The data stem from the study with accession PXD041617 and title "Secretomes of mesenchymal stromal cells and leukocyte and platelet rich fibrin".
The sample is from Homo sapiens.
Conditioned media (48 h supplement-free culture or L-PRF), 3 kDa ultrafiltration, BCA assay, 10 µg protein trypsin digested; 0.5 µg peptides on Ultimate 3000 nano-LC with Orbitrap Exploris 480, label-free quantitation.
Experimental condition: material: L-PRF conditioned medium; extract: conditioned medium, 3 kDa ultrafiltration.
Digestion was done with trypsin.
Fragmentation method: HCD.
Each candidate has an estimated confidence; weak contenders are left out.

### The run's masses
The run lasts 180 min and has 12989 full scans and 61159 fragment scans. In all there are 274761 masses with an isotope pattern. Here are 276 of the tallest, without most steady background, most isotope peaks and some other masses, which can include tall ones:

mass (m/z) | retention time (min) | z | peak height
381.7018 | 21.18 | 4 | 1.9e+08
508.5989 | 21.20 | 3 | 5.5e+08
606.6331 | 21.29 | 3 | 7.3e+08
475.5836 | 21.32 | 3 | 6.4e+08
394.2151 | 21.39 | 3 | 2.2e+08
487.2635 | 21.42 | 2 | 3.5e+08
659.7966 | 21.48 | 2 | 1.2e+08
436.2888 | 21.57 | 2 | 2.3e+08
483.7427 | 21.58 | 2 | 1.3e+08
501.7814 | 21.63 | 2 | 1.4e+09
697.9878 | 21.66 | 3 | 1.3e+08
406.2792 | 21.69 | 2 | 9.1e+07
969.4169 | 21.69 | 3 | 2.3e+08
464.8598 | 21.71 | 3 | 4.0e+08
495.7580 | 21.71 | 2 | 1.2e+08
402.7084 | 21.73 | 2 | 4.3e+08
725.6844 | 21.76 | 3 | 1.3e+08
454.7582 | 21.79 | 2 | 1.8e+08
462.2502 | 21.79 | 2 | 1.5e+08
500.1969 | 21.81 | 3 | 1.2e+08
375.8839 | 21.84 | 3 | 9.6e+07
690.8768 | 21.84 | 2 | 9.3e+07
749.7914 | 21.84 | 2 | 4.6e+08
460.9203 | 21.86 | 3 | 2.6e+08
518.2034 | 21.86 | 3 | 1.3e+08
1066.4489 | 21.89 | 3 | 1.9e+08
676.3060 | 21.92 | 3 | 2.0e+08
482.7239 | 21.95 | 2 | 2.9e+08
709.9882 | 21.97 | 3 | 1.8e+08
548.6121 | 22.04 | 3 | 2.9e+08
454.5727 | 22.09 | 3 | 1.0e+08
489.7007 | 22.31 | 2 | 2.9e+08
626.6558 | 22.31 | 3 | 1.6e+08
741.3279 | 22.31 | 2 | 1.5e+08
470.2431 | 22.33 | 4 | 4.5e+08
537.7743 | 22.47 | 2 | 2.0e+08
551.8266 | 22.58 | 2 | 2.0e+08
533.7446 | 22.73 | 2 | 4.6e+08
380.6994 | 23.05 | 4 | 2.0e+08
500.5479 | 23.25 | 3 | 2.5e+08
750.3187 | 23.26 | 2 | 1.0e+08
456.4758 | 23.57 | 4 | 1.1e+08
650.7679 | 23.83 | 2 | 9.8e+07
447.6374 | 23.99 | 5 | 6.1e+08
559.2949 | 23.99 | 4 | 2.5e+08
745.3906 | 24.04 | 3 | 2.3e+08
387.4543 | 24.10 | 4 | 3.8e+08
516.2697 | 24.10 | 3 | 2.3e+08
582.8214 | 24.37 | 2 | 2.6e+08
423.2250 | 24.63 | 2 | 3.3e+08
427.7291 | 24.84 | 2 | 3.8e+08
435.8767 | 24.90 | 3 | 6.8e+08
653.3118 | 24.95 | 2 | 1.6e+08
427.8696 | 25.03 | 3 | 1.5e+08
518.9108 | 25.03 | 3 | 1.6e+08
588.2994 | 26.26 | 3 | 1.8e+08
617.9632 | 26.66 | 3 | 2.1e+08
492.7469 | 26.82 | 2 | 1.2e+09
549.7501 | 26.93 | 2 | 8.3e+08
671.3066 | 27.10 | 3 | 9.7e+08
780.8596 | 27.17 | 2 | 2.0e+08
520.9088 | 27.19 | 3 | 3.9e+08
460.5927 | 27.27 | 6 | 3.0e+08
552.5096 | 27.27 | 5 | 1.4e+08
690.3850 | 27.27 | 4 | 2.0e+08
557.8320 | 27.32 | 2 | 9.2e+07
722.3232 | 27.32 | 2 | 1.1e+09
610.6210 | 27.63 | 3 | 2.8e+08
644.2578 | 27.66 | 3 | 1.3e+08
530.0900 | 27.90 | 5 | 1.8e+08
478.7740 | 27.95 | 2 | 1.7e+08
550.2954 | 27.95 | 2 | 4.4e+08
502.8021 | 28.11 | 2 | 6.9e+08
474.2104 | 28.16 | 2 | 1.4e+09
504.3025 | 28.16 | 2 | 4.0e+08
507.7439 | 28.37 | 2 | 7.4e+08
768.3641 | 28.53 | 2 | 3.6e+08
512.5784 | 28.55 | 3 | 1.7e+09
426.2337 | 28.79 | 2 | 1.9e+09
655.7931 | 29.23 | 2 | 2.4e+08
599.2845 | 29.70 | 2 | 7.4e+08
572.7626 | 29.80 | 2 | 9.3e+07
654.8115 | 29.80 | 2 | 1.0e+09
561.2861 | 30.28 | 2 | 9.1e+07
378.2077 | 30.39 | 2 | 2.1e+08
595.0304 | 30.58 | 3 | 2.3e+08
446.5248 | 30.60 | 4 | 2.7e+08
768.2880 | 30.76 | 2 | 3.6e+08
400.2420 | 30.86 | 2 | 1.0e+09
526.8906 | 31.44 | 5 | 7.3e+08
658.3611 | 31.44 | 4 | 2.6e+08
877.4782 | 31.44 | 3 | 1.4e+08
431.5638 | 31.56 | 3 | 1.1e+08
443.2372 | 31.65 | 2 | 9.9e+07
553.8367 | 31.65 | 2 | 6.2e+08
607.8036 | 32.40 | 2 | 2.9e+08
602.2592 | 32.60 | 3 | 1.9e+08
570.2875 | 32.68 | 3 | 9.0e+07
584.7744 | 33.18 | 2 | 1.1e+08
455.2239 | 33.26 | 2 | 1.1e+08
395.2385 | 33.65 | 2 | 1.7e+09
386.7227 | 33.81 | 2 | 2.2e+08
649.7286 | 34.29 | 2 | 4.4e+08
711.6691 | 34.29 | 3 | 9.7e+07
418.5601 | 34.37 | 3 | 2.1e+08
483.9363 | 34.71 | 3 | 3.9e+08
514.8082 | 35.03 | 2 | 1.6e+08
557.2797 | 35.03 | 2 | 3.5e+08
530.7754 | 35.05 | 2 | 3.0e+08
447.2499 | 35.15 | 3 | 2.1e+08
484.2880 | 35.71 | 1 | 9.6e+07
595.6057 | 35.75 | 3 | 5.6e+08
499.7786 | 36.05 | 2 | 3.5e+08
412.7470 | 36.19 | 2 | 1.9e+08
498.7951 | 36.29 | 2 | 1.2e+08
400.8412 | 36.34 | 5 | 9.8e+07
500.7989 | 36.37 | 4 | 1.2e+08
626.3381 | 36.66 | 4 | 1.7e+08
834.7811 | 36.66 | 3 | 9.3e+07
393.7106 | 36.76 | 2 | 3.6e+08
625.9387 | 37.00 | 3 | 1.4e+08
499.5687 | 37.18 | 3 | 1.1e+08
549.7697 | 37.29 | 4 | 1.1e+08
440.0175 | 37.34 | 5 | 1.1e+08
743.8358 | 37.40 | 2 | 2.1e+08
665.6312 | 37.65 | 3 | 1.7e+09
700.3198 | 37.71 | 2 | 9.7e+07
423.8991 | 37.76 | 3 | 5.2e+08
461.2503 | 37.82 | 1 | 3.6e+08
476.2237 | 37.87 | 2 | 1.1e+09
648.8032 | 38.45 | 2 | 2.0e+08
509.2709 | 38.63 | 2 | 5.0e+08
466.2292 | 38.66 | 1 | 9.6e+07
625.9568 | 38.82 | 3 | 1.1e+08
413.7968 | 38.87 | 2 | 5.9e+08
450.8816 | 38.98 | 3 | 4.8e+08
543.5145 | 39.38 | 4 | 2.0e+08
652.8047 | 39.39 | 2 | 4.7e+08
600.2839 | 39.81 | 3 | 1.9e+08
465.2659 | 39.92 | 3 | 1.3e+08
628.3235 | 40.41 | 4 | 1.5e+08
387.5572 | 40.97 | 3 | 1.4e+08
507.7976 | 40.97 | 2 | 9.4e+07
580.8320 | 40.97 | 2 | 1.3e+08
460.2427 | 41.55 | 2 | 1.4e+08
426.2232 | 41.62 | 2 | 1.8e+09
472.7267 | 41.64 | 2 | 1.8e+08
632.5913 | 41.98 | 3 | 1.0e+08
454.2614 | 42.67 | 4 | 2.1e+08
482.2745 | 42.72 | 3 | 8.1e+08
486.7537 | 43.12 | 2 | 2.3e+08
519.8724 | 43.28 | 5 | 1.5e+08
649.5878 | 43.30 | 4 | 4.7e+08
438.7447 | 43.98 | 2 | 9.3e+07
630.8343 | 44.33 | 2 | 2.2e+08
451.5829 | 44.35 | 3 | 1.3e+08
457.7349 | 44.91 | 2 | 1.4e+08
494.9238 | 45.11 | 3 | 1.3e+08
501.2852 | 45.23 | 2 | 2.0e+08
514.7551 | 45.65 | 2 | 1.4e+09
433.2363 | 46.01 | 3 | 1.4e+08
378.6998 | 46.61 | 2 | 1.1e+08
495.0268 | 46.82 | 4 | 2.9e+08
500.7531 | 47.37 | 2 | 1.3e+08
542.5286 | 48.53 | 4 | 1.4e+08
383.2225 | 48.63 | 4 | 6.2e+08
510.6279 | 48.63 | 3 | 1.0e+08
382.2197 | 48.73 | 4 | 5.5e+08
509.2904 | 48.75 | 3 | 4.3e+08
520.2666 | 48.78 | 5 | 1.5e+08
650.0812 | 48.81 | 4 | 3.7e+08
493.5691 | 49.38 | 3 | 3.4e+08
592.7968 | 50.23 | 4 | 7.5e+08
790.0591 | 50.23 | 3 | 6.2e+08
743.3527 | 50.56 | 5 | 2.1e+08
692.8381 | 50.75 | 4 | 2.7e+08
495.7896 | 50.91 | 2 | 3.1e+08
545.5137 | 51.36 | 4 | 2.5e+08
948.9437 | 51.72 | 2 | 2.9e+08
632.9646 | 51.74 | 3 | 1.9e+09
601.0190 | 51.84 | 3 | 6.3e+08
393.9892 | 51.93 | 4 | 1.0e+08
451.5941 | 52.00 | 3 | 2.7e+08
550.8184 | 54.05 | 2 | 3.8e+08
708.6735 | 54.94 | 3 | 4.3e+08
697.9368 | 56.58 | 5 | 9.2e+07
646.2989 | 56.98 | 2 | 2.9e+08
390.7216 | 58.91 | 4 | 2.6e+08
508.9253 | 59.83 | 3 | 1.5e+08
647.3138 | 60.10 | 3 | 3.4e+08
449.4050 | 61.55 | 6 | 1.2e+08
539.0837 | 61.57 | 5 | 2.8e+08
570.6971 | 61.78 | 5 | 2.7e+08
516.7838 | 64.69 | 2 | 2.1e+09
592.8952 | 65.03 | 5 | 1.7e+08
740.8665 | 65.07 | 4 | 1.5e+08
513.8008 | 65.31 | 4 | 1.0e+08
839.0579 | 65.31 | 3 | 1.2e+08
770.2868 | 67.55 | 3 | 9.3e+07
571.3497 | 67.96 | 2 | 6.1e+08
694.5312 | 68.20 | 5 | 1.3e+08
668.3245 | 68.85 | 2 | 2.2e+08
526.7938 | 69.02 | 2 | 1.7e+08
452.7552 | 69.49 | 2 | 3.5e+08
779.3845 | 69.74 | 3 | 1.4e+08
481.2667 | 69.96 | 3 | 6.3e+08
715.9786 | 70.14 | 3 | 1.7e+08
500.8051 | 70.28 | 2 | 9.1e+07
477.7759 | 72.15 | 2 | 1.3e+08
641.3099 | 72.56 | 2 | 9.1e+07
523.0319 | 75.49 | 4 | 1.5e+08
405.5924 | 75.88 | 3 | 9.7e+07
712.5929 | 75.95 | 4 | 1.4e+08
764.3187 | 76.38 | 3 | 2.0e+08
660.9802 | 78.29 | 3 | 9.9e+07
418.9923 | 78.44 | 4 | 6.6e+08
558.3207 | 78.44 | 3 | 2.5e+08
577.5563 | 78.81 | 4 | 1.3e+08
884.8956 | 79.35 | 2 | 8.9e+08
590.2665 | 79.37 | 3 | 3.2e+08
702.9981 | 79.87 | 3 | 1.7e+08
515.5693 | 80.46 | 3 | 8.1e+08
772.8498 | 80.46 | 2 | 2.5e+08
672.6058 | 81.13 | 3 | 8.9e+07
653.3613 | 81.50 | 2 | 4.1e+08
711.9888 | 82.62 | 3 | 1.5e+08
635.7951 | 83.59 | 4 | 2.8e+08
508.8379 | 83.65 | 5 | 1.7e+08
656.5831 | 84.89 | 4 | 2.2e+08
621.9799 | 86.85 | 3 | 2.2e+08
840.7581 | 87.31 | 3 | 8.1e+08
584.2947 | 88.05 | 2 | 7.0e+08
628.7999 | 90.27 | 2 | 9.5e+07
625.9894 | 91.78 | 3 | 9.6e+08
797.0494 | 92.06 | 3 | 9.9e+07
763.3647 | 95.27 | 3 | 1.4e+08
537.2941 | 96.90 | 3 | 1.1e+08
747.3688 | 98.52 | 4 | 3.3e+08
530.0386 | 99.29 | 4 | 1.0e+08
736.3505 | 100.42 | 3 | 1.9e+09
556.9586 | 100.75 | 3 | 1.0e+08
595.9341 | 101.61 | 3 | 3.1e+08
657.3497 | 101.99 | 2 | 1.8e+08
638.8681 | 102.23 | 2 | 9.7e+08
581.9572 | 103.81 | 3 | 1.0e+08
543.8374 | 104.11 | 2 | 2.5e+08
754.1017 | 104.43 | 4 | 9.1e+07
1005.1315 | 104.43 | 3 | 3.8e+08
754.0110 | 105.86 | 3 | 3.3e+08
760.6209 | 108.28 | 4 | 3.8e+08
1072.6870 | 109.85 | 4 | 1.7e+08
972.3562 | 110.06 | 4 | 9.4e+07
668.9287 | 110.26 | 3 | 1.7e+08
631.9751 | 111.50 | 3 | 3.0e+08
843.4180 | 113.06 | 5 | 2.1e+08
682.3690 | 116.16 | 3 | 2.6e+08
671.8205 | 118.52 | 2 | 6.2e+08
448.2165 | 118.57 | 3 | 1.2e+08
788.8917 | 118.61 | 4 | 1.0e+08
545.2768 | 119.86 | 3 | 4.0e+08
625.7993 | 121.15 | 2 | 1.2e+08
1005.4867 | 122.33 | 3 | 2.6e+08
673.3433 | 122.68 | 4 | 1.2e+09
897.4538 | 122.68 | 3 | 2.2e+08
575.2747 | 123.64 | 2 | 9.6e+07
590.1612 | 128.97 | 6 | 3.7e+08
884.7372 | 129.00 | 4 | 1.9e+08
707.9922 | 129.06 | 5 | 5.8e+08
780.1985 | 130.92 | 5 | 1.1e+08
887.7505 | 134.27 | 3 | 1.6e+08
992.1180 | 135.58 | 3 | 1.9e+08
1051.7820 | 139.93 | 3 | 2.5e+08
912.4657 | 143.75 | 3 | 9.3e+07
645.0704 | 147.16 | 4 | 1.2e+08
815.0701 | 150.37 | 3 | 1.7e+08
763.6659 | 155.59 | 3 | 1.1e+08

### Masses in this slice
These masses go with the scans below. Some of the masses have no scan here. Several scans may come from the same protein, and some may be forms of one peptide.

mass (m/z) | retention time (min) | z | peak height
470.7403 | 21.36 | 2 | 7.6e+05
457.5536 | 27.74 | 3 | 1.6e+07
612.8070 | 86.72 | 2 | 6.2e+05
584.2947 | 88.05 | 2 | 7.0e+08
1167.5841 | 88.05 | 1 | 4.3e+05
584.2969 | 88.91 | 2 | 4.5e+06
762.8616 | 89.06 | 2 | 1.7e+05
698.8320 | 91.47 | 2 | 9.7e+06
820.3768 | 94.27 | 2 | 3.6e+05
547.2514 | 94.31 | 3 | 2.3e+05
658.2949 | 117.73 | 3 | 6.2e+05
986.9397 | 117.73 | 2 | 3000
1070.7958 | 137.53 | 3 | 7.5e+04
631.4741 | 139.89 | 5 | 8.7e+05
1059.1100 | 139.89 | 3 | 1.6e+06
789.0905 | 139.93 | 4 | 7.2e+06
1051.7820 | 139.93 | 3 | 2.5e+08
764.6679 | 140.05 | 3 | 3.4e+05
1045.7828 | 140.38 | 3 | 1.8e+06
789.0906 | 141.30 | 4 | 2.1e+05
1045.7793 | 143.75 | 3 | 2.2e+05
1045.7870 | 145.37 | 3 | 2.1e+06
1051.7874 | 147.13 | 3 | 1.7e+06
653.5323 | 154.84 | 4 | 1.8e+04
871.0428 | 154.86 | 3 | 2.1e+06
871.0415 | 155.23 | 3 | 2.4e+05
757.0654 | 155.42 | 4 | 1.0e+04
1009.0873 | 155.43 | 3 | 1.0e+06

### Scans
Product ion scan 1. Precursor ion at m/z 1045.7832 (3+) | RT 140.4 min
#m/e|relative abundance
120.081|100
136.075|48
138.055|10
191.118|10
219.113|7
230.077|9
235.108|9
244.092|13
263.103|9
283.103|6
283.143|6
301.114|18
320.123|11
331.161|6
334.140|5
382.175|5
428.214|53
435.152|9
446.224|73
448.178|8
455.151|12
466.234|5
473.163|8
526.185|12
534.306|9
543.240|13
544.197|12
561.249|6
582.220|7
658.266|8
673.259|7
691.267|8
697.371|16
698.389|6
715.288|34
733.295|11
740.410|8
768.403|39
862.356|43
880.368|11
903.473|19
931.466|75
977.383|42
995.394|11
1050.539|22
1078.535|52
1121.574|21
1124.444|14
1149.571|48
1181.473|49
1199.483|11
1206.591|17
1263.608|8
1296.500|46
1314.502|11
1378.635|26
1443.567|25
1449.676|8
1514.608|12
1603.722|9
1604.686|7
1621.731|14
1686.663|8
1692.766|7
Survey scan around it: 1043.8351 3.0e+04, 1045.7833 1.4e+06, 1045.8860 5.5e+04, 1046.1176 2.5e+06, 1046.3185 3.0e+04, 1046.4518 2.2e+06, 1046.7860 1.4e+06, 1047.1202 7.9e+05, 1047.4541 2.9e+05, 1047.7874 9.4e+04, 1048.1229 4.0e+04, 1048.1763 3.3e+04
Candidate: no reliable match

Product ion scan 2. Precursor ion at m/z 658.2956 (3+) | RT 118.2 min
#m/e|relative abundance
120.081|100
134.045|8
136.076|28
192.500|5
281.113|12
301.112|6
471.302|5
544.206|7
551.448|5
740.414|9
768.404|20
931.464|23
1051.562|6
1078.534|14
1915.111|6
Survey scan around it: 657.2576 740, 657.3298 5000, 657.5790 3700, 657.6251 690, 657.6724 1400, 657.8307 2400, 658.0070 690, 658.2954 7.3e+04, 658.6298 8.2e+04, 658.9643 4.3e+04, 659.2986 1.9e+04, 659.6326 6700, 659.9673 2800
Candidate: YRLTYAYFAGGDAGDAFD
P(correct): 0.90
Source protein: Fibrinogen gamma chain (FGG, P02679)
Peak annotations:
120.081  imm(F)
136.076  imm(Y)
931.464  b7
768.404  b6
1078.534  b8
281.113  y2
134.045  y1
301.112  internal AGGD

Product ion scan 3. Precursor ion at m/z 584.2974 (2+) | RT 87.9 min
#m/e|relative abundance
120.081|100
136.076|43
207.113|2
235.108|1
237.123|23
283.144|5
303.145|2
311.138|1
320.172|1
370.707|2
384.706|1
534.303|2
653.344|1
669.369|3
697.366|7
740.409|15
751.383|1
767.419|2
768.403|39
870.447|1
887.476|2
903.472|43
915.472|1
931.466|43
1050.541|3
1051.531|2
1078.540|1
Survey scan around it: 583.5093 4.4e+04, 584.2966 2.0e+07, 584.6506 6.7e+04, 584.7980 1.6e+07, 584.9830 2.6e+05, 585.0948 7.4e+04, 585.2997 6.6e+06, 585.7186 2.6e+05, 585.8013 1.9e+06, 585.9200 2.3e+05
Compared with scan 2, this peptide measures about 805.28 Da lighter. Shared peaks include scan 2's b6, b7 and b8.
Candidate: YRLTYAYFA
P(correct): 0.99
Source protein: Fibrinogen gamma chain (FGG, P02679)
Peak annotations:
120.081  imm(F)
931.466  b7
136.076  imm(Y)
903.472  a7
768.403  b6
237.123  y2
740.409  a6
697.366  b5
283.144  internal YF-28
1050.541  a8
669.369  a5
303.145  b2-17
207.113  internal YA-28
534.303  b4
311.138  internal YF
751.383  b6-17
235.108  internal YA
320.172  b2
1078.540  b8
384.706  b6^2

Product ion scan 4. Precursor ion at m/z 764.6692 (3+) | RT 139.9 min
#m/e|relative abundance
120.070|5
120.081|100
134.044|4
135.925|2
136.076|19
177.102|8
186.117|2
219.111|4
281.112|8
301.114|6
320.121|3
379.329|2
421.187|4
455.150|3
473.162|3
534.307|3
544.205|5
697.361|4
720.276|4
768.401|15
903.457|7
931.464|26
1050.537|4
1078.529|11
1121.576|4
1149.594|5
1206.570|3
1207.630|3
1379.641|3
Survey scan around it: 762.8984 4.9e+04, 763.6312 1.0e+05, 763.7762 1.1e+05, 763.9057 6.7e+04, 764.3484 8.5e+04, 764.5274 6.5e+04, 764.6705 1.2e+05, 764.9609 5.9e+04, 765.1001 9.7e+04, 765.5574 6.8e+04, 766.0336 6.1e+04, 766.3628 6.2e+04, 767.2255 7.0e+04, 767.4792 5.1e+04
Against scan 2, this peptide measures about 319.12 Da heavier. Recurring here: that scan's b6, b7, b8, y1 and y2.
Candidate: YRLTYAYFAGGDAGDAFDGFD
P(correct): 0.90
Source protein: Fibrinogen gamma chain (FGG, P02679)
Peak annotations:
120.081  imm(F)
931.464  b7
136.076  imm(Y)
768.401  b6
1078.529  b8
281.112  y2
301.114  internal AGGD
134.044  y1
697.361  b5
1050.537  a8
219.111  internal FA
320.121  y3-18
534.307  b4

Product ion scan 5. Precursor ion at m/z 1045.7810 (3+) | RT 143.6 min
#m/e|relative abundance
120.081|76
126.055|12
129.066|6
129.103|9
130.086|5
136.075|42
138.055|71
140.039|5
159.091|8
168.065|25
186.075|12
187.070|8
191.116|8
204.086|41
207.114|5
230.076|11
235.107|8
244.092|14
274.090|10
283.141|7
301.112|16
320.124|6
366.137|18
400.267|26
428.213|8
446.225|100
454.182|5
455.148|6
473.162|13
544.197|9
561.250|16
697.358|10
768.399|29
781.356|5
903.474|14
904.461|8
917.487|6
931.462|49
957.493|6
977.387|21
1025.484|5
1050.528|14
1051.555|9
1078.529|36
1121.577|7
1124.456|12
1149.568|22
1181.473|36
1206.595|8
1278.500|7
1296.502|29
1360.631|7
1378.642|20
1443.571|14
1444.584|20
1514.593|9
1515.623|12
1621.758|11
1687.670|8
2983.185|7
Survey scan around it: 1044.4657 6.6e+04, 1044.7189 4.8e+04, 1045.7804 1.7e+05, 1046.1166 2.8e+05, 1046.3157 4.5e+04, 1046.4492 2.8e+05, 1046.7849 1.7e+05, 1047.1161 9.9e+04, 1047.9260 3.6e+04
Candidate: YRLTYAYFAGGDAGDAFDGFD[Dehydrated]FGDDPSDK
P(correct): 0.45
Competing matches: YRLTYAYFAGGDAGDAFDGFDFGD[Dehydrated]DPSDK (prob. 0.45)
Localization is not certain.
Source protein: Fibrinogen gamma chain (FGG, P02679)
Peak annotations for the first candidate:
446.225  y4
120.081  imm(F)
931.462  b7
136.075  imm(Y)
1181.473  y11
1078.529  b8
1296.502  y12
768.399  b6
1149.568  b9
977.387  y9
1444.584  y13 M+1
1378.642  b12
301.112  internal AGGD
561.250  y5
1443.571  y13
903.474  a7
244.092  internal GDA
1124.456  y10
230.076  internal GGD
697.358  b5
129.103  y1-18
1514.593  y14
1206.595  b10
235.107  internal YA
187.070  internal DA
428.213  y4-18
1360.631  b12-18
1278.500  y12-18
1121.577  a9
129.066  internal AG
320.124  internal FDG
207.114  internal YA-28
130.086  y1-17

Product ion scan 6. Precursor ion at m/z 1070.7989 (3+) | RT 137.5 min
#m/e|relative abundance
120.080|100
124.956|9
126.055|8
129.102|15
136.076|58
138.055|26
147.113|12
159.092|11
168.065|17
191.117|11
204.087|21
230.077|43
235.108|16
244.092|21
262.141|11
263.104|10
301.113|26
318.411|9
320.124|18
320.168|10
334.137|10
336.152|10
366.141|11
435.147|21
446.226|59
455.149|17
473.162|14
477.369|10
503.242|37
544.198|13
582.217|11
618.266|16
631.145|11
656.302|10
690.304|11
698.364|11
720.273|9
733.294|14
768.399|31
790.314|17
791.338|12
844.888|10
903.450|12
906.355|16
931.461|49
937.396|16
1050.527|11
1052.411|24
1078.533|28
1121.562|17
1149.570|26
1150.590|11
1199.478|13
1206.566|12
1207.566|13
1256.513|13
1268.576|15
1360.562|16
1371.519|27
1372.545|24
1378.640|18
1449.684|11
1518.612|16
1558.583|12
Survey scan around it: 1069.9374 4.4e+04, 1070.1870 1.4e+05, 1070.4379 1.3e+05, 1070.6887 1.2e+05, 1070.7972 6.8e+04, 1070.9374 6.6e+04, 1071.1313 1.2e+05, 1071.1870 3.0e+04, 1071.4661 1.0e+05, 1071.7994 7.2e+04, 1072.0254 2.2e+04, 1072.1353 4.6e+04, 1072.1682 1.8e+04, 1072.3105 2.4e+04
Candidate: YRLTYAYFAGGDAGDAFDGFDFGDD[Carbamidomethyl]PSDK
P(correct): 0.30
Source protein: Fibrinogen gamma chain (FGG, P02679), if the peptide is right
Peak annotations:
120.080  imm(F)
446.226  y4
136.076  imm(Y)
931.461  b7
230.077  internal GGD
768.399  b6
1078.533  b8
1371.519  y12
301.113  internal AGGD
1149.570  b9
1052.411  y9
435.147  internal DGFD
244.092  internal GDA
320.124  internal FDG
1378.640  b12
790.314  y7
937.396  y8
618.266  y5
235.108  internal YA
1518.612  y13
129.102  y1-18
733.294  y6
1199.478  y10
1256.513  y11
147.113  y1
1449.684  b13
262.141  y2
263.104  internal FD
336.152  internal TYA
320.168  b2
334.137  internal DAF

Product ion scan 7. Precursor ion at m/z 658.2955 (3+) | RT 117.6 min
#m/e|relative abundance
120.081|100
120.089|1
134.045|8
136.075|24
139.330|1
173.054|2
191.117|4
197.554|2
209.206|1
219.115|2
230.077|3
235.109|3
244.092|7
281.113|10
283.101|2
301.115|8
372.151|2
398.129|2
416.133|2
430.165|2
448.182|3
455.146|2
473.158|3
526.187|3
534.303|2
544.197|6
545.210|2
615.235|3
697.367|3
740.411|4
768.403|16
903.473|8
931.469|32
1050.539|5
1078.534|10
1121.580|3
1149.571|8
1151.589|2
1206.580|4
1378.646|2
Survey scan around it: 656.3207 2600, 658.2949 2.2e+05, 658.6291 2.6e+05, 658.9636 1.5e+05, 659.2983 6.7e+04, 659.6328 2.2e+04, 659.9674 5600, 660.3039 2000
Same precursor as scan 2. Recurring here: that scan's b6, b7, b8, y1 and y2.
Candidate: YRLTYAYFAGGDAGDAFD
P(correct): 0.99
Source protein: Fibrinogen gamma chain (FGG, P02679)
Peak annotations:
120.081  imm(F)
931.469  b7
136.075  imm(Y)
768.403  b6
281.113  y2
1078.534  b8
301.115  internal AGGD
134.045  y1
1149.571  b9
903.473  a7
244.092  internal GDA
1050.539  a8
740.411  a6
191.117  internal FA-28
230.077  internal GGD
697.367  b5
1121.580  a9
235.109  internal YA
534.303  b4
219.115  internal FA
1378.646  b12
173.054  internal GD

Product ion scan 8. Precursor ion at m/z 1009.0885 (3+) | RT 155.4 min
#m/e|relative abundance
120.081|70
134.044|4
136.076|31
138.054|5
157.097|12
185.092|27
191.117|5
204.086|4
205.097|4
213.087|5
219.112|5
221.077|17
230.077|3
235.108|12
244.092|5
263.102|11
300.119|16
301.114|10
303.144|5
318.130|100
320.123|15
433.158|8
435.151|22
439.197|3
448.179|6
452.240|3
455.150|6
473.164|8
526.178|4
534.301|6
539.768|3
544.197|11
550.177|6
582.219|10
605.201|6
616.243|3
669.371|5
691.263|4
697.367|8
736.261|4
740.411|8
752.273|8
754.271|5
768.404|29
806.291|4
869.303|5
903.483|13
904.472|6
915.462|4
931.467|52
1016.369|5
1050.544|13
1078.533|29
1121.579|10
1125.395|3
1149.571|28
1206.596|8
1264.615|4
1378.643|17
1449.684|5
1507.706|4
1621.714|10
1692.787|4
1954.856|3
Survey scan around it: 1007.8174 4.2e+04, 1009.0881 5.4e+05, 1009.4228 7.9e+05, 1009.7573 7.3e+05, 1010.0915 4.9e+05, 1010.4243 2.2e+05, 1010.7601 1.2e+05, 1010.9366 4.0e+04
Compared with scan 4, this peptide measures about 733.26 Da heavier. The peaks in common include scan 4's b4, b5, b6, b7, b8 and y1.
Candidate: YRLTYAYFAGGDAGDAFDGFDFGDDPSD
P(correct): 0.99
Source protein: Fibrinogen gamma chain (FGG, P02679)
Peak annotations:
318.130  y3
120.081  imm(F)
931.467  b7
136.076  imm(Y)
768.404  b6
1078.533  b8
1149.571  b9
185.092  internal PS
435.151  internal DGFD
1378.643  b12
221.077  y2
300.119  y3-18
320.123  internal FDG
1050.544  a8
157.097  internal PS-28
235.108  internal YA
263.102  internal FD
1621.714  b15
301.114  internal AGGD
1121.579  a9
752.273  y7
433.158  y4
1206.596  b10
697.367  b5
740.411  a6
534.301  b4
605.201  y6
669.371  a5
213.087  internal DP
219.112  internal FA
244.092  internal GDA
1449.684  b13
303.144  b2-17
191.117  internal FA-28
205.097  internal GF
134.044  y1
439.197  internal YFAG
539.768  b8^2
1954.856  b18
230.077  internal GGD

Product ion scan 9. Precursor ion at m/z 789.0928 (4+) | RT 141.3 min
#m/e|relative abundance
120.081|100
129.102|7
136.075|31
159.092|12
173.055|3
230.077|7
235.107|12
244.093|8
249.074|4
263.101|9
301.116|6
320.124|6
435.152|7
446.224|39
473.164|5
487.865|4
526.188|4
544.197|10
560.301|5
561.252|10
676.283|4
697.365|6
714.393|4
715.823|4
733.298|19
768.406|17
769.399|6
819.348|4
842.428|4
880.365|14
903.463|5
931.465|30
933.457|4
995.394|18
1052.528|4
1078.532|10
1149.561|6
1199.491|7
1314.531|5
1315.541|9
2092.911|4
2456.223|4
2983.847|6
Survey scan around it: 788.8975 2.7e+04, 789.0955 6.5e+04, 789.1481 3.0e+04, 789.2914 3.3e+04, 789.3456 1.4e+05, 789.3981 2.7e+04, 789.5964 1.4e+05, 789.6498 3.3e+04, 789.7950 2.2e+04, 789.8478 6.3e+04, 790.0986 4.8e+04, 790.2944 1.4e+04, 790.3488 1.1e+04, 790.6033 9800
Against scan 8, the neutral mass is about 128.10 Da heavier. Recurring here: that scan's b5, b6, b7, b8 and b9. Moved by the same mass: that scan's y3 to 446.224 (y4 here), y4 to 561.252 (y5 here), y6 to 733.298 (y7 here), y7 to 880.365 (y8 here).
Candidate: YRLTYAYFAGGDAGDAFDGFDFGDDPSDK
P(correct): 0.90
Source protein: Fibrinogen gamma chain (FGG, P02679)
Peak annotations:
120.081  imm(F)
446.224  y4
136.075  imm(Y)
931.465  b7
733.298  y7
995.394  y9
768.406  b6
880.365  y8
235.107  internal YA
1078.532  b8
561.252  y5
263.101  internal FD
244.093  internal GDA
230.077  internal GGD
129.102  y1-18
435.152  internal DGFD
1199.491  y11
301.116  internal AGGD
697.365  b5
1149.561  b9
320.124  internal FDG
676.283  y6
173.055  internal GD

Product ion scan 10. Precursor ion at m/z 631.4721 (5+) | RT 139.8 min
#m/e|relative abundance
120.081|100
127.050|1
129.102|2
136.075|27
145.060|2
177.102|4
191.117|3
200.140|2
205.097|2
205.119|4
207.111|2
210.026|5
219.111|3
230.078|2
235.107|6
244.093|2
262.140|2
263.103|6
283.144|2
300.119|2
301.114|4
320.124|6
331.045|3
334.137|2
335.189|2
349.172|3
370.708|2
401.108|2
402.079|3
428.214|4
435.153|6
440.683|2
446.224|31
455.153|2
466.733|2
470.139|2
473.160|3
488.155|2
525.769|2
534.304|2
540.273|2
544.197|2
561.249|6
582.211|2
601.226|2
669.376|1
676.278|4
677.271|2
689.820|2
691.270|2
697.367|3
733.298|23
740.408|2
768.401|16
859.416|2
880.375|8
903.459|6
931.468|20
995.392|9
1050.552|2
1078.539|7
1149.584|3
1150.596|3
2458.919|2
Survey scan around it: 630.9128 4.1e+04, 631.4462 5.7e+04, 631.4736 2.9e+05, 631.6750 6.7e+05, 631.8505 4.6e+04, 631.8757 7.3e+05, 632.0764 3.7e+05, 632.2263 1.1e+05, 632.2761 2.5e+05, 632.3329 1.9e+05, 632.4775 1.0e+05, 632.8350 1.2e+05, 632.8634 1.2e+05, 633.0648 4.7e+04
Same neutral mass as scan 9, at another charge. Shared peaks include that scan's b8, b9, y4, y5, y6, y7, y8 and y9.
Candidate: YRLTYAYFAGGDAGDAFDGFDFGDDPSDK
P(correct): 0.99
Source protein: Fibrinogen gamma chain (FGG, P02679)
Peak annotations:
120.081  imm(F)
446.224  y4
136.075  imm(Y)
733.298  y7
931.468  b7
768.401  b6
995.392  y9
880.375  y8
1078.539  b8
320.124  internal FDG
561.249  y5
235.107  internal YA
435.153  internal DGFD
263.103  internal FD
676.278  y6
177.102  internal GF-28
428.214  y4-18
301.114  internal AGGD
697.367  b5
219.111  internal FA
191.117  internal FA-28
1150.596  b9 M+1
349.172  y3
1149.584  b9
205.097  internal GF
534.304  b4
230.078  internal GGD
300.119  internal DPS
262.140  y2
740.408  a6
129.102  y1-18
244.093  internal GDA
207.111  internal YA-28
440.683  y8^2
334.137  internal DAF
689.820  b12^2
669.376  a5

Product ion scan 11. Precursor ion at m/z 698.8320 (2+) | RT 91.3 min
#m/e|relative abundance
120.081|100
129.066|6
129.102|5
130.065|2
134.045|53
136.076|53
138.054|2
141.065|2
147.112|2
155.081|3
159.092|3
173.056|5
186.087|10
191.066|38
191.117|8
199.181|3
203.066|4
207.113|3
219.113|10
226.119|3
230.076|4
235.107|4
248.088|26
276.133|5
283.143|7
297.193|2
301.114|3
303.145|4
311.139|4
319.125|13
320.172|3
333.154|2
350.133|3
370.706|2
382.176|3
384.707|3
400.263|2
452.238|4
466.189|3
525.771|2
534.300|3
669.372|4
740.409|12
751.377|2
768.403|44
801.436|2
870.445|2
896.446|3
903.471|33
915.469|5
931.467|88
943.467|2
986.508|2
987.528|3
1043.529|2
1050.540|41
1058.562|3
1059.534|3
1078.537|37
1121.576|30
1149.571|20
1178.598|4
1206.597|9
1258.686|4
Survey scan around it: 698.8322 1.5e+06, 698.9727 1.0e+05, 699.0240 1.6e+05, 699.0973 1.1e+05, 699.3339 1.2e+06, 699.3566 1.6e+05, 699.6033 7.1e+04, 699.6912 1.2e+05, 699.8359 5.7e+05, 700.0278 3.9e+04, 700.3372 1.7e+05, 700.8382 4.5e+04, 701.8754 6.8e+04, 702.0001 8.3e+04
Compared with scan 3, the neutral mass is about 229.07 Da heavier. The peaks in common include scan 3's b2, b4, b6, b6^2, b7 and b8. Shifted by that mass: scan 3's y2 to 466.189 (y5 here).
Candidate: YRLTYAYFAGGD
P(correct): 0.99
Source protein: Fibrinogen gamma chain (FGG, P02679)
Peak annotations:
120.081  imm(F)
931.467  b7
134.045  y1
136.076  imm(Y)
768.403  b6
1050.540  a8
191.066  y2
1078.537  b8
903.471  a7
1121.576  a9
248.088  y3
1149.571  b9
319.125  y4
740.409  a6
186.087  internal AGG
219.113  internal FA
1206.597  b10
191.117  internal FA-28
283.143  internal YF-28
129.066  internal AG
173.056  y2-18
276.133  internal FAG
303.145  b2-17
230.076  y3-18
1178.598  a10
311.139  internal YF
235.107  internal YA
382.176  internal AYF
466.189  y5
534.300  b4
207.113  internal YA-28
301.114  y4-18
320.172  b2
384.707  b6^2
333.154  internal FAGG
751.377  b6-17

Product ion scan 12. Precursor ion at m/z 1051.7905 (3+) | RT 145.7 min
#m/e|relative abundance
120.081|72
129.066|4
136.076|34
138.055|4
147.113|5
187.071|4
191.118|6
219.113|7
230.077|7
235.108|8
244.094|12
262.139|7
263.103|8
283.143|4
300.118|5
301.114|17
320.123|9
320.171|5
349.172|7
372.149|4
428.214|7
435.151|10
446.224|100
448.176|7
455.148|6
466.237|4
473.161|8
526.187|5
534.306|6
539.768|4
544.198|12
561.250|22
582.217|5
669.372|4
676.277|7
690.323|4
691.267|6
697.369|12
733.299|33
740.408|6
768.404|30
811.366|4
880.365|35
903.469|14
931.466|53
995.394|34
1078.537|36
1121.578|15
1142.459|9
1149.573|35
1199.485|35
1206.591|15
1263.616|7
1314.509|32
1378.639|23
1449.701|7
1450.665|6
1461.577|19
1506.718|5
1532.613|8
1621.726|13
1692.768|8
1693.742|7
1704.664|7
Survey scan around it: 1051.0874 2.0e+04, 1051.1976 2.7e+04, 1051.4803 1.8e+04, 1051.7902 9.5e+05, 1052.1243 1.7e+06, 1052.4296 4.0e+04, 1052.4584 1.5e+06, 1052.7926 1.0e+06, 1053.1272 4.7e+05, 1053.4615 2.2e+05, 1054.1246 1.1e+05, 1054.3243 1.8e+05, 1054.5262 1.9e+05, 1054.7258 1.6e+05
The same neutral mass as scan 9, in a different charge state, but 4 min later. Shared peaks include that scan's b9, y4, y5, y6, y7, y8, y9 and y11.
Candidate: YRLTYAYFAGGDAGDAFDGFDFGDDPSDK
P(correct): 0.99
Source protein: Fibrinogen gamma chain (FGG, P02679)
Peak annotations:
446.224  y4
120.081  imm(F)
931.466  b7
1078.537  b8
1149.573  b9
880.365  y8
1199.485  y11
995.394  y9
136.076  imm(Y)
733.299  y7
1314.509  y12
768.404  b6
1378.639  b12
561.250  y5
1461.577  y13
301.114  internal AGGD
1121.578  a9
1206.591  b10
903.469  a7
1621.726  b15
244.094  internal GDA
697.369  b5
435.151  internal DGFD
320.123  internal FDG
1142.459  y10
235.108  internal YA
1532.613  y14
1692.768  b16
263.103  internal FD
1704.664  y16
428.214  y4-18
262.139  y2
676.277  y6
349.172  y3
230.077  internal GGD
1263.616  b11
219.113  internal FA
191.118  internal FA-28
740.408  a6
534.306  b4
300.118  internal DPS
320.171  b2
147.113  y1
539.768  b8^2
669.372  a5
187.071  internal DA
129.066  internal AG
466.237  b7^2
811.366  b15^2

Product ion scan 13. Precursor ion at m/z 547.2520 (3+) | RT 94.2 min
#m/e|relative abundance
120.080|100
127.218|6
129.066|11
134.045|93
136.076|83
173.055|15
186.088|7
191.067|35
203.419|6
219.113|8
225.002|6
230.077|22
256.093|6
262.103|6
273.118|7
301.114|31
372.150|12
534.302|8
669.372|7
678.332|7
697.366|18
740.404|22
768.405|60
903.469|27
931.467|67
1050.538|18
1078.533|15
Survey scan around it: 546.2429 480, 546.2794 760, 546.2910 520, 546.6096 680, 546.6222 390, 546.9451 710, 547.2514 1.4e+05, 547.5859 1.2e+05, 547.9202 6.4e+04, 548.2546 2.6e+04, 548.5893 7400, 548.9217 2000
Relative to scan 11, the neutral mass is about 243.08 Da heavier. The peaks in common include scan 11's b4, b6, b7, b8, y1 and y2.
Candidate: YRLTYAYFAGGDAGD
P(correct): 0.99
Source protein: Fibrinogen gamma chain (FGG, P02679)
Peak annotations:
120.080  imm(F)
134.045  y1
136.076  imm(Y)
931.467  b7
768.405  b6
191.067  y2
301.114  internal AGGD
903.469  a7
230.077  internal GGD
740.404  a6
1050.538  a8
697.366  b5
1078.533  b8
173.055  y2-18
129.066  internal AG
534.302  b4
219.113  internal FA
669.372  a5
186.088  internal AGG
262.103  y3

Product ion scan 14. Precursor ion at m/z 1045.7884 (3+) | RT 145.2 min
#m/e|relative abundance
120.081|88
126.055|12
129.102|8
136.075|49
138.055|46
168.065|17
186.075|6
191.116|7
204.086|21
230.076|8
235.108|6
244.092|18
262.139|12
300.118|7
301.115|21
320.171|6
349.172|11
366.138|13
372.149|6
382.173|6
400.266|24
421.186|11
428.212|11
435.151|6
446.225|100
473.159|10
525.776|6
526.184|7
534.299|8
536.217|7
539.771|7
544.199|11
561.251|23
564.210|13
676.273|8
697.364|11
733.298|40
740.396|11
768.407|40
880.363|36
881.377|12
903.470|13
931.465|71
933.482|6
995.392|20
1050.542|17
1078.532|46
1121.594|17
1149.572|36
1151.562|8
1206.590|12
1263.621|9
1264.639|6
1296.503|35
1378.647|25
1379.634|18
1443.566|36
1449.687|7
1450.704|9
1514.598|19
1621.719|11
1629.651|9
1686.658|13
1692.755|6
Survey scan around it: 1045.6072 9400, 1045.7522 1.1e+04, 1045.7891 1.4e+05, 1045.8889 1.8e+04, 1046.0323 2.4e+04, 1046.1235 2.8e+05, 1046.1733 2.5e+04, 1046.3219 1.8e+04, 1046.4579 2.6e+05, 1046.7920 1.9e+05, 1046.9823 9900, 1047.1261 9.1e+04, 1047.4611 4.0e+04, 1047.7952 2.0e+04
Compared with scan 10, this peptide measures about 17.98 Da lighter. The peaks in common include that scan's y2, y3, y4, y5, y6, y7, y8 and y9.
Candidate: YRLTYAYFAGGDAGDAFD[Dehydrated]GFDFGDDPSDK
P(correct): 0.85
Source protein: Fibrinogen gamma chain (FGG, P02679)
Peak annotations:
446.225  y4
120.081  imm(F)
931.465  b7
136.075  imm(Y)
1078.532  b8
733.298  y7
768.407  b6
880.363  y8
1149.572  b9
1443.566  y13
1296.503  y12
1378.647  b12
561.251  y5
301.115  internal AGGD
995.392  y9
1514.598  y14
244.092  internal GDA
1050.542  a8
903.470  a7
1686.658  y16
262.139  y2
1206.590  b10
349.172  y3
697.364  b5
1621.719  b15
428.212  y4-18
1629.651  y15
1263.621  b11
676.273  y6
129.102  y1-18
534.299  b4
230.076  internal GGD
300.118  internal DPS
1449.687  b13
539.771  b8^2
1692.755  b16
320.171  b2
435.151  internal DFGD
235.108  internal YA
382.173  internal AYF

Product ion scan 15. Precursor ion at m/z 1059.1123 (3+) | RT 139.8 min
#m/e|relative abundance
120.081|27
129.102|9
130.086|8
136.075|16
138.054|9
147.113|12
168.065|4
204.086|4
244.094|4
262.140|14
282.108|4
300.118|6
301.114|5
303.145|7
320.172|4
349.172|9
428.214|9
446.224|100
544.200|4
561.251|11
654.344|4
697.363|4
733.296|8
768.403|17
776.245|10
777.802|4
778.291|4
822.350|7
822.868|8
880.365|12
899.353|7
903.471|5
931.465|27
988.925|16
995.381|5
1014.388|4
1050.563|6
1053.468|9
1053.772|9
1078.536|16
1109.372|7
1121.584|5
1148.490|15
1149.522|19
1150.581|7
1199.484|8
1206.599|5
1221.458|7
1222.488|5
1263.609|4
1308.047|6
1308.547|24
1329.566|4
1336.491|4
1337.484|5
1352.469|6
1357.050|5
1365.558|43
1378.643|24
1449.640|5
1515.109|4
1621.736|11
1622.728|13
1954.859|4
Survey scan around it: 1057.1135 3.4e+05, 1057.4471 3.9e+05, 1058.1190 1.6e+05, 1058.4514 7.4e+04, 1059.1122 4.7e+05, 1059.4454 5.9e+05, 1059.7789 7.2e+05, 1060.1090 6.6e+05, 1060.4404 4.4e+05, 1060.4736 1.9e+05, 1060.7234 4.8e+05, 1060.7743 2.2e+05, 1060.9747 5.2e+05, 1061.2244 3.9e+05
Relative to scan 12, the neutral mass is about 21.97 Da heavier. Shared peaks include that scan's b15, y1, y2, y3, y4, y5, y7 and y8. Shifted by that mass: scan 12's y11 to 1221.458, y12 to 1336.491.
Candidate: YRLTYAYFAGGDAGDAFDGFDFGDDPSDK, carrying a sodium ion in place of a proton (+21.982 Da) at an undetermined site
P(correct): 0.90
Source protein: Fibrinogen gamma chain (FGG, P02679)
Peak annotations:
446.224  y4
1365.558  b25^2
931.465  b7
120.081  imm(F)
1378.643  b12
768.403  b6
136.075  imm(Y)
1078.536  b8
1148.490  b21^2
262.140  y2
1622.728  b15 M+1
147.113  y1
880.365  y8
561.251  y5
1621.736  b15
349.172  y3
428.214  y4-18
129.102  y1-18
130.086  y1-17
733.296  y7
1221.458  y11
303.145  b2-17
899.353  y17^2
1308.047  b24^2
300.118  internal DPS
1357.050  b25-17^2
301.114  internal AGGD
1337.484  y12 M+1
903.471  a7
1206.599  b10
777.802  y14^2
1515.109  b28^2
697.363  b5
320.172  b2
1954.859  b18
1336.491  y12
1263.609  b11
282.108  internal DPS-18
244.094  internal GDA

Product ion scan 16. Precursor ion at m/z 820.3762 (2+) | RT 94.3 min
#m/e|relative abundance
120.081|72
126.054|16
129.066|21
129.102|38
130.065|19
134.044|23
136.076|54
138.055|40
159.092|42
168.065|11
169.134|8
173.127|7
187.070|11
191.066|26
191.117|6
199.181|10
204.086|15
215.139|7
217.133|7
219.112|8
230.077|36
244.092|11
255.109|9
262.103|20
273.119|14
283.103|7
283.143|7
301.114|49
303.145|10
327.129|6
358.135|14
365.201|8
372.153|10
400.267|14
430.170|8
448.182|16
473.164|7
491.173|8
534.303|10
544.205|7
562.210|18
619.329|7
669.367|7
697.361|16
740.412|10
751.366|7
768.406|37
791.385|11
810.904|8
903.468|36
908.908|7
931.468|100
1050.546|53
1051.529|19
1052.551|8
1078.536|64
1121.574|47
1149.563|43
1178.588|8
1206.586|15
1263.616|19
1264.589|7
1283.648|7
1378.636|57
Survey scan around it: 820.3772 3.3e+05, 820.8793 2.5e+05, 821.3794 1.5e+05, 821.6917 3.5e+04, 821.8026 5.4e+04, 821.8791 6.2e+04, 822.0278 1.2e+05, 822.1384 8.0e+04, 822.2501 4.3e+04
Same neutral mass as scan 13, in a different charge state and at about the same time. Recurring here: that scan's b4, b5, b6, b7, b8, y1, y2 and y3.
Candidate: YRLTYAYFAGGDAGD
P(correct): 0.99
Source protein: Fibrinogen gamma chain (FGG, P02679)
Peak annotations:
931.468  b7
120.081  imm(F)
1078.536  b8
1378.636  b12
136.076  imm(Y)
1050.546  a8
301.114  internal AGGD
1121.574  a9
1149.563  b9
768.406  b6
903.468  a7
230.077  internal GGD
191.066  y2
134.044  y1
129.066  internal AG
262.103  y3
1263.616  b11
562.210  y7
697.361  b5
1206.586  b10
244.092  y3-18
187.070  internal DA
303.145  b2-17
534.303  b4
740.412  a6
219.112  internal FA
491.173  y6
215.139  internal LT
544.205  y7-18
669.367  a5
473.164  y6-18
191.117  internal FA-28

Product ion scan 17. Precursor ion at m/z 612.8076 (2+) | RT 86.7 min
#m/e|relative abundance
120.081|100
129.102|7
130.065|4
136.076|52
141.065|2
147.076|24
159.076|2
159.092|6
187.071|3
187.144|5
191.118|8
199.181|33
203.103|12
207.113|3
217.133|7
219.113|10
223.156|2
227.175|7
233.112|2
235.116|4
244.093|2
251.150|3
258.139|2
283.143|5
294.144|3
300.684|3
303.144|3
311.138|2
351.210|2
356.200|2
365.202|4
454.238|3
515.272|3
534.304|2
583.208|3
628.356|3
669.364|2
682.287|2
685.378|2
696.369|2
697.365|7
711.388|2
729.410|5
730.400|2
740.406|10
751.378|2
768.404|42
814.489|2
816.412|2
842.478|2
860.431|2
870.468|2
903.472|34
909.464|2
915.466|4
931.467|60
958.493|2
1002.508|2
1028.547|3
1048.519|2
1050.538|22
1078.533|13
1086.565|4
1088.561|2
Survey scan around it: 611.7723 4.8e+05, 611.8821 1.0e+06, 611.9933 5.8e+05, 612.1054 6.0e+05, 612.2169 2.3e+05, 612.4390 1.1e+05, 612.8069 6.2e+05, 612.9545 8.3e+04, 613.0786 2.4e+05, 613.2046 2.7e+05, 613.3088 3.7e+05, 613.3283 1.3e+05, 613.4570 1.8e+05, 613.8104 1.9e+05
Compared with scan 3, the neutral mass is about 57.02 Da heavier. The peaks in common include scan 3's b4, b5, b6, b7 and b8. Moved by the same mass: scan 3's y2 to 294.144 (y3 here).
Candidate: YRLTYAYFAG
P(correct): 0.99
Source protein: Fibrinogen gamma chain (FGG, P02679)
Peak annotations:
120.081  imm(F)
931.467  b7
136.076  imm(Y)
768.404  b6
903.472  a7
147.076  y2
1050.538  a8
1078.533  b8
740.406  a6
219.113  internal FA
191.118  internal FA-28
697.365  b5
283.143  internal YF-28
294.144  y3
303.144  b2-17
311.138  internal YF
751.378  b6-17
534.304  b4

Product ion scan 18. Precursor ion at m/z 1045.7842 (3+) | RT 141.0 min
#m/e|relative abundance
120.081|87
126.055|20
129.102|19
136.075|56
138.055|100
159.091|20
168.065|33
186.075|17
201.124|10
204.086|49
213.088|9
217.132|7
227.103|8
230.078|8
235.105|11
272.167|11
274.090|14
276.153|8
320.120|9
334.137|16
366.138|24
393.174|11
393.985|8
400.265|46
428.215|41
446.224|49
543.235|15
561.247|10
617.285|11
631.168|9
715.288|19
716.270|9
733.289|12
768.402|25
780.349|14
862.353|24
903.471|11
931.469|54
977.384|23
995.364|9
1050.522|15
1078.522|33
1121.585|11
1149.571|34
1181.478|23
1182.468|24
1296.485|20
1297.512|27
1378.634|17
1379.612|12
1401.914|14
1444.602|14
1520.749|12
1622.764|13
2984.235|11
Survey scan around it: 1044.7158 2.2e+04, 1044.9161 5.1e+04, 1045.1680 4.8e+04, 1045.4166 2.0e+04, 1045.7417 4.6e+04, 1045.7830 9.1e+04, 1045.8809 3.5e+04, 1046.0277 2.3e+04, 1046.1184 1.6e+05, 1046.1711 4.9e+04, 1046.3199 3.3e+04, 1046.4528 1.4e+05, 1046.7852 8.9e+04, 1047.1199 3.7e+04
Candidate: unknown

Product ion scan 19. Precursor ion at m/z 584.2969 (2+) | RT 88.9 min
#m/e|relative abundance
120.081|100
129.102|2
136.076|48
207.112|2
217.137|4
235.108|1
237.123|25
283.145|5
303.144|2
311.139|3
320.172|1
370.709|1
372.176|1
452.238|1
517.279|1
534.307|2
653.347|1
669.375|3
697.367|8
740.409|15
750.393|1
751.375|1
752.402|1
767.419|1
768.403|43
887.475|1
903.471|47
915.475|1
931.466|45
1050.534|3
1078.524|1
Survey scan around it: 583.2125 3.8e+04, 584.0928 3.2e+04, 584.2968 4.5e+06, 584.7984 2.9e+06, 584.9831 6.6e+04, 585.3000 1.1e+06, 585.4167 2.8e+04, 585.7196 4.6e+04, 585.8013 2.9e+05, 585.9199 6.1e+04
Same precursor as scan 3. Shared peaks include that scan's b2, b4, b5, b6, b7 and y2.
Candidate: YRLTYAYFA
P(correct): 0.99
Source protein: Fibrinogen gamma chain (FGG, P02679)
Peak annotations:
120.081  imm(F)
136.076  imm(Y)
903.471  a7
931.466  b7
768.403  b6
237.123  y2
740.409  a6
697.367  b5
283.145  internal YF-28
311.139  internal YF
669.375  a5
303.144  b2-17
534.307  b4
207.112  internal YA-28
751.375  b6-17
235.108  internal YA
320.172  b2
750.393  b6-18
517.279  b4-17

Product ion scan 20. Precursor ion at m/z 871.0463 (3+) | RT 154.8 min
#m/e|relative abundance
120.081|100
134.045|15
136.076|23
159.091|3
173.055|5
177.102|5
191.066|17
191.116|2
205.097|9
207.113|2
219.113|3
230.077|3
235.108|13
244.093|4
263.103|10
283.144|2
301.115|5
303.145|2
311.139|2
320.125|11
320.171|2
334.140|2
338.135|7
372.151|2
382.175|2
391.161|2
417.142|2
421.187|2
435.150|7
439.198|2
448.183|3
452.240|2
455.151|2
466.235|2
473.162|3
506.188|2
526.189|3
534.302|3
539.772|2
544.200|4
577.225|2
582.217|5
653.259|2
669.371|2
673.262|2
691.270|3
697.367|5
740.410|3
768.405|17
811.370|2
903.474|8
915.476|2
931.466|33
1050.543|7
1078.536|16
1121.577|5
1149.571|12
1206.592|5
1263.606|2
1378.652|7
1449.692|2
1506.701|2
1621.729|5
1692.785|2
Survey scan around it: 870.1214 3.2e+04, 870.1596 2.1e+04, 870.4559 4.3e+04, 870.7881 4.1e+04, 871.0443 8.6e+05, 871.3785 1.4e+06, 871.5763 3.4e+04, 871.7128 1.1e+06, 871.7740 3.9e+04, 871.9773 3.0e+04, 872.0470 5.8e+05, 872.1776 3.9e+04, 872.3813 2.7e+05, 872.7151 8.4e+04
Against scan 4, this peptide measures about 319.13 Da heavier. The peaks in common include that scan's b4, b5, b6, b7, b8 and y1.
Candidate: YRLTYAYFAGGDAGDAFDGFDFGD
P(correct): 0.90
Source protein: Fibrinogen gamma chain (FGG, P02679)
Peak annotations:
120.081  imm(F)
931.466  b7
136.076  imm(Y)
768.405  b6
191.066  y2
1078.536  b8
134.045  y1
235.108  internal YA
1149.571  b9
320.125  y3-18
263.103  internal FD
205.097  internal GF
903.474  a7
338.135  y3
1050.543  a8
435.150  y4-18
1378.652  b12
301.115  internal AGGD
697.367  b5
582.217  y5-18
1206.592  b10
177.102  internal GF-28
1621.729  b15
1121.577  a9
173.055  y2-18
244.093  internal GDA
740.410  a6
219.113  internal FA
534.302  b4
230.077  internal GGD
283.144  internal YF-28
1263.606  b11
191.116  internal FA-28
1449.692  b13
811.370  b15^2
303.145  b2-17
391.161  internal GDAF
207.113  internal YA-28
320.171  b2
466.235  b7^2
539.772  b8^2
669.371  a5
382.175  internal AYF
1506.701  b14
334.140  internal DAF
439.198  internal YFAG
311.139  internal YF

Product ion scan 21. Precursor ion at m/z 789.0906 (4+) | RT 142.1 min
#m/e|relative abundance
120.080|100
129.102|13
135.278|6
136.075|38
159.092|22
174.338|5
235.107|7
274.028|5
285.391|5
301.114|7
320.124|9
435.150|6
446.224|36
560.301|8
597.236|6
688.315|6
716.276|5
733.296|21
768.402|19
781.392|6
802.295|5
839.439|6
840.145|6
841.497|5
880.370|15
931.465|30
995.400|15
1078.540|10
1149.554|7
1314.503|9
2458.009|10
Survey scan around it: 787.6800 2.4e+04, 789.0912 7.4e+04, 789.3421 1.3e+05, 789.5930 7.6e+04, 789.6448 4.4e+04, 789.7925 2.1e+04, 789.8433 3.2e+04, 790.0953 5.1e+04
Same precursor as scan 9. The peaks in common include scan 9's b6, b7, b8, b9, y4, y7, y8 and y9.
Candidate: YRLTYAYFAGGDAGDAFDGFDFGDDPSDK
P(correct): 0.90
Source protein: Fibrinogen gamma chain (FGG, P02679)
Peak annotations:
120.080  imm(F)
136.075  imm(Y)
446.224  y4
931.465  b7
733.296  y7
768.402  b6
995.400  y9
880.370  y8
129.102  y1-18
1078.540  b8
1314.503  y12
320.124  internal FDG
301.114  internal AGGD
1149.554  b9
235.107  internal YA
435.150  internal DGFD
716.276  y7-17

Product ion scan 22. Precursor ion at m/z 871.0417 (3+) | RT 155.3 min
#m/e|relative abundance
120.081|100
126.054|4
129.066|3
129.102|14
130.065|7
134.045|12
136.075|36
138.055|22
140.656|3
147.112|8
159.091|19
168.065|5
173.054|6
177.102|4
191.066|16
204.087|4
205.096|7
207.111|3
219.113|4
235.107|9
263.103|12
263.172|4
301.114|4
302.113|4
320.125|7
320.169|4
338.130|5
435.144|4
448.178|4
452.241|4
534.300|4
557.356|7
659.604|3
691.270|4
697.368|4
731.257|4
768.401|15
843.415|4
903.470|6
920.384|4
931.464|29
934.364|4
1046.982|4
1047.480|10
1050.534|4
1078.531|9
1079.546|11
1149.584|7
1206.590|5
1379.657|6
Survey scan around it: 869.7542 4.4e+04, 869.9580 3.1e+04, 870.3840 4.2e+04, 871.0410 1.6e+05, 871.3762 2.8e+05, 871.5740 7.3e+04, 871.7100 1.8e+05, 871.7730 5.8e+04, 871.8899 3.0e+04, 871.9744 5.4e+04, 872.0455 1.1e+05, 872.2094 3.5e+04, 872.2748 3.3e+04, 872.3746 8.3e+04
The same precursor as scan 20. Recurring here: that scan's b6, b7, b8, b9, b10, y1, y2 and y3.
Candidate: YRLTYAYFAGGDAGDAFDGFDFGD
P(correct): 0.90
Source protein: Fibrinogen gamma chain (FGG, P02679)
Peak annotations:
120.081  imm(F)
136.075  imm(Y)
931.464  b7
191.066  y2
768.401  b6
263.103  internal FD
134.045  y1
235.107  internal YA
1078.531  b8
1149.584  b9
320.125  y3-18
205.096  internal GF
903.470  a7
173.054  y2-18
338.130  y3
1206.590  b10
534.300  b4
219.113  internal FA
697.368  b5
1050.534  a8
301.114  internal AGGD
177.102  internal GF-28
435.144  y4-18
320.169  b2
207.111  internal YA-28
129.066  internal AG

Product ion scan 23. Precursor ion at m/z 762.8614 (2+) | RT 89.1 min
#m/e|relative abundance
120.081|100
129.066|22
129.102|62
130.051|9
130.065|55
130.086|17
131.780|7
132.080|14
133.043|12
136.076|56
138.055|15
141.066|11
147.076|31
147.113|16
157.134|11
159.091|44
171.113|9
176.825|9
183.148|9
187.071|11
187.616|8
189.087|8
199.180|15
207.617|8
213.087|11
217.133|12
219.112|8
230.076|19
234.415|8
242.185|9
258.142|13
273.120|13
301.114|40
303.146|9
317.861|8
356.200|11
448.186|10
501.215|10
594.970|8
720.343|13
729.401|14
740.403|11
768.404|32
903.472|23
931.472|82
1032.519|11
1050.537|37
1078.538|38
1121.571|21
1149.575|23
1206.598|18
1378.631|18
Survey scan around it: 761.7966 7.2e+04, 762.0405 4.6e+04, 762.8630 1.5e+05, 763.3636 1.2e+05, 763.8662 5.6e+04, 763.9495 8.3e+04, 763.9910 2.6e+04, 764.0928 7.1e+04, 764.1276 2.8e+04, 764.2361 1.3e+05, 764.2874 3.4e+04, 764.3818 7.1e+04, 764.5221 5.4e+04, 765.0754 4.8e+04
Against scan 13, this peptide measures about 115.03 Da lighter. Recurring here: that scan's b6, b7 and b8. Moved by the same mass: scan 13's y3 to 147.076 (y2 here).
Candidate: YRLTYAYFAGGDAG
P(correct): 0.90
Source protein: Fibrinogen gamma chain (FGG, P02679)
Peak annotations:
120.081  imm(F)
931.472  b7
136.076  imm(Y)
301.114  y4-18
1078.538  b8
1050.537  a8
768.404  b6
147.076  y2
903.472  a7
1149.575  b9
129.066  y2-18
230.076  internal GGD
1378.631  b12
1206.598  b10
187.071  internal DA
303.146  b2-17
219.112  internal FA

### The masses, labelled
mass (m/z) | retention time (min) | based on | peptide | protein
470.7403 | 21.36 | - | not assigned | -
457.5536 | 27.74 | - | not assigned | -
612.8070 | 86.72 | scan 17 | YRLTYAYFAG | FGG
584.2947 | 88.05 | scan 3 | YRLTYAYFA | FGG
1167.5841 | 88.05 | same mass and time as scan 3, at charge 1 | YRLTYAYFA | FGG
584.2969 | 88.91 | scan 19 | YRLTYAYFA | FGG
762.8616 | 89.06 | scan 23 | YRLTYAYFAGGDAG | FGG
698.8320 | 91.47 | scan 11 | YRLTYAYFAGGD | FGG
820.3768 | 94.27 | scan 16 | YRLTYAYFAGGDAGD | FGG
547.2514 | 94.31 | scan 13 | YRLTYAYFAGGDAGD | FGG
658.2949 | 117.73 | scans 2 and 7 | YRLTYAYFAGGDAGDAFD | FGG
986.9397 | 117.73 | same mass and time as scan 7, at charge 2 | YRLTYAYFAGGDAGDAFD | FGG
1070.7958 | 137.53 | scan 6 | YRLTYAYFAGGDAGDAFDGFDFGDD[Carbamidomethyl]PSDK (only a guess) | FGG, if the peptide is right
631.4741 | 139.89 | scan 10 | YRLTYAYFAGGDAGDAFDGFDFGDDPSDK | FGG
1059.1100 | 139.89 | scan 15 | YRLTYAYFAGGDAGDAFDGFDFGDDPSDK, carrying a sodium ion in place of a proton (+21.982 Da) at an undetermined site | FGG
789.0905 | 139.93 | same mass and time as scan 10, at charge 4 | YRLTYAYFAGGDAGDAFDGFDFGDDPSDK | FGG
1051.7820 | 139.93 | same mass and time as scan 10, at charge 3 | YRLTYAYFAGGDAGDAFDGFDFGDDPSDK | FGG
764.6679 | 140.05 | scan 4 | YRLTYAYFAGGDAGDAFDGFD | FGG
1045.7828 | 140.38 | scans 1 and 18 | not assigned | -
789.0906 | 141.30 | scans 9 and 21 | YRLTYAYFAGGDAGDAFDGFDFGDDPSDK | FGG
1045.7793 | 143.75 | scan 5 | YRLTYAYFAGGDAGDAFDGFD[Dehydrated]FGDDPSDK (site uncertain) | FGG
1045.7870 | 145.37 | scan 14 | YRLTYAYFAGGDAGDAFD[Dehydrated]GFDFGDDPSDK | FGG
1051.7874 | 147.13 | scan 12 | YRLTYAYFAGGDAGDAFDGFDFGDDPSDK | FGG
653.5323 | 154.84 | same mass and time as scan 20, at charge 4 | YRLTYAYFAGGDAGDAFDGFDFGD | FGG
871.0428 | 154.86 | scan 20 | YRLTYAYFAGGDAGDAFDGFDFGD | FGG
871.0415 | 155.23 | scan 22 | YRLTYAYFAGGDAGDAFDGFDFGD | FGG
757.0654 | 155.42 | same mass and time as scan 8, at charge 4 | YRLTYAYFAGGDAGDAFDGFDFGDDPSD | FGG
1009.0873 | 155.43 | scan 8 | YRLTYAYFAGGDAGDAFDGFDFGDDPSD | FGG

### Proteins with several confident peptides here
- Scans 2, 3, 4, 5, 7, 8, 9, 10, 11, 12, 13, 14, 15, 16, 17, 19, 20, 21, 22 and 23: 10 peptides of Fibrinogen gamma chain (FGG, P02679). These scans cover residues 300-328 of its 453 residues. Scan 6 may belong here too.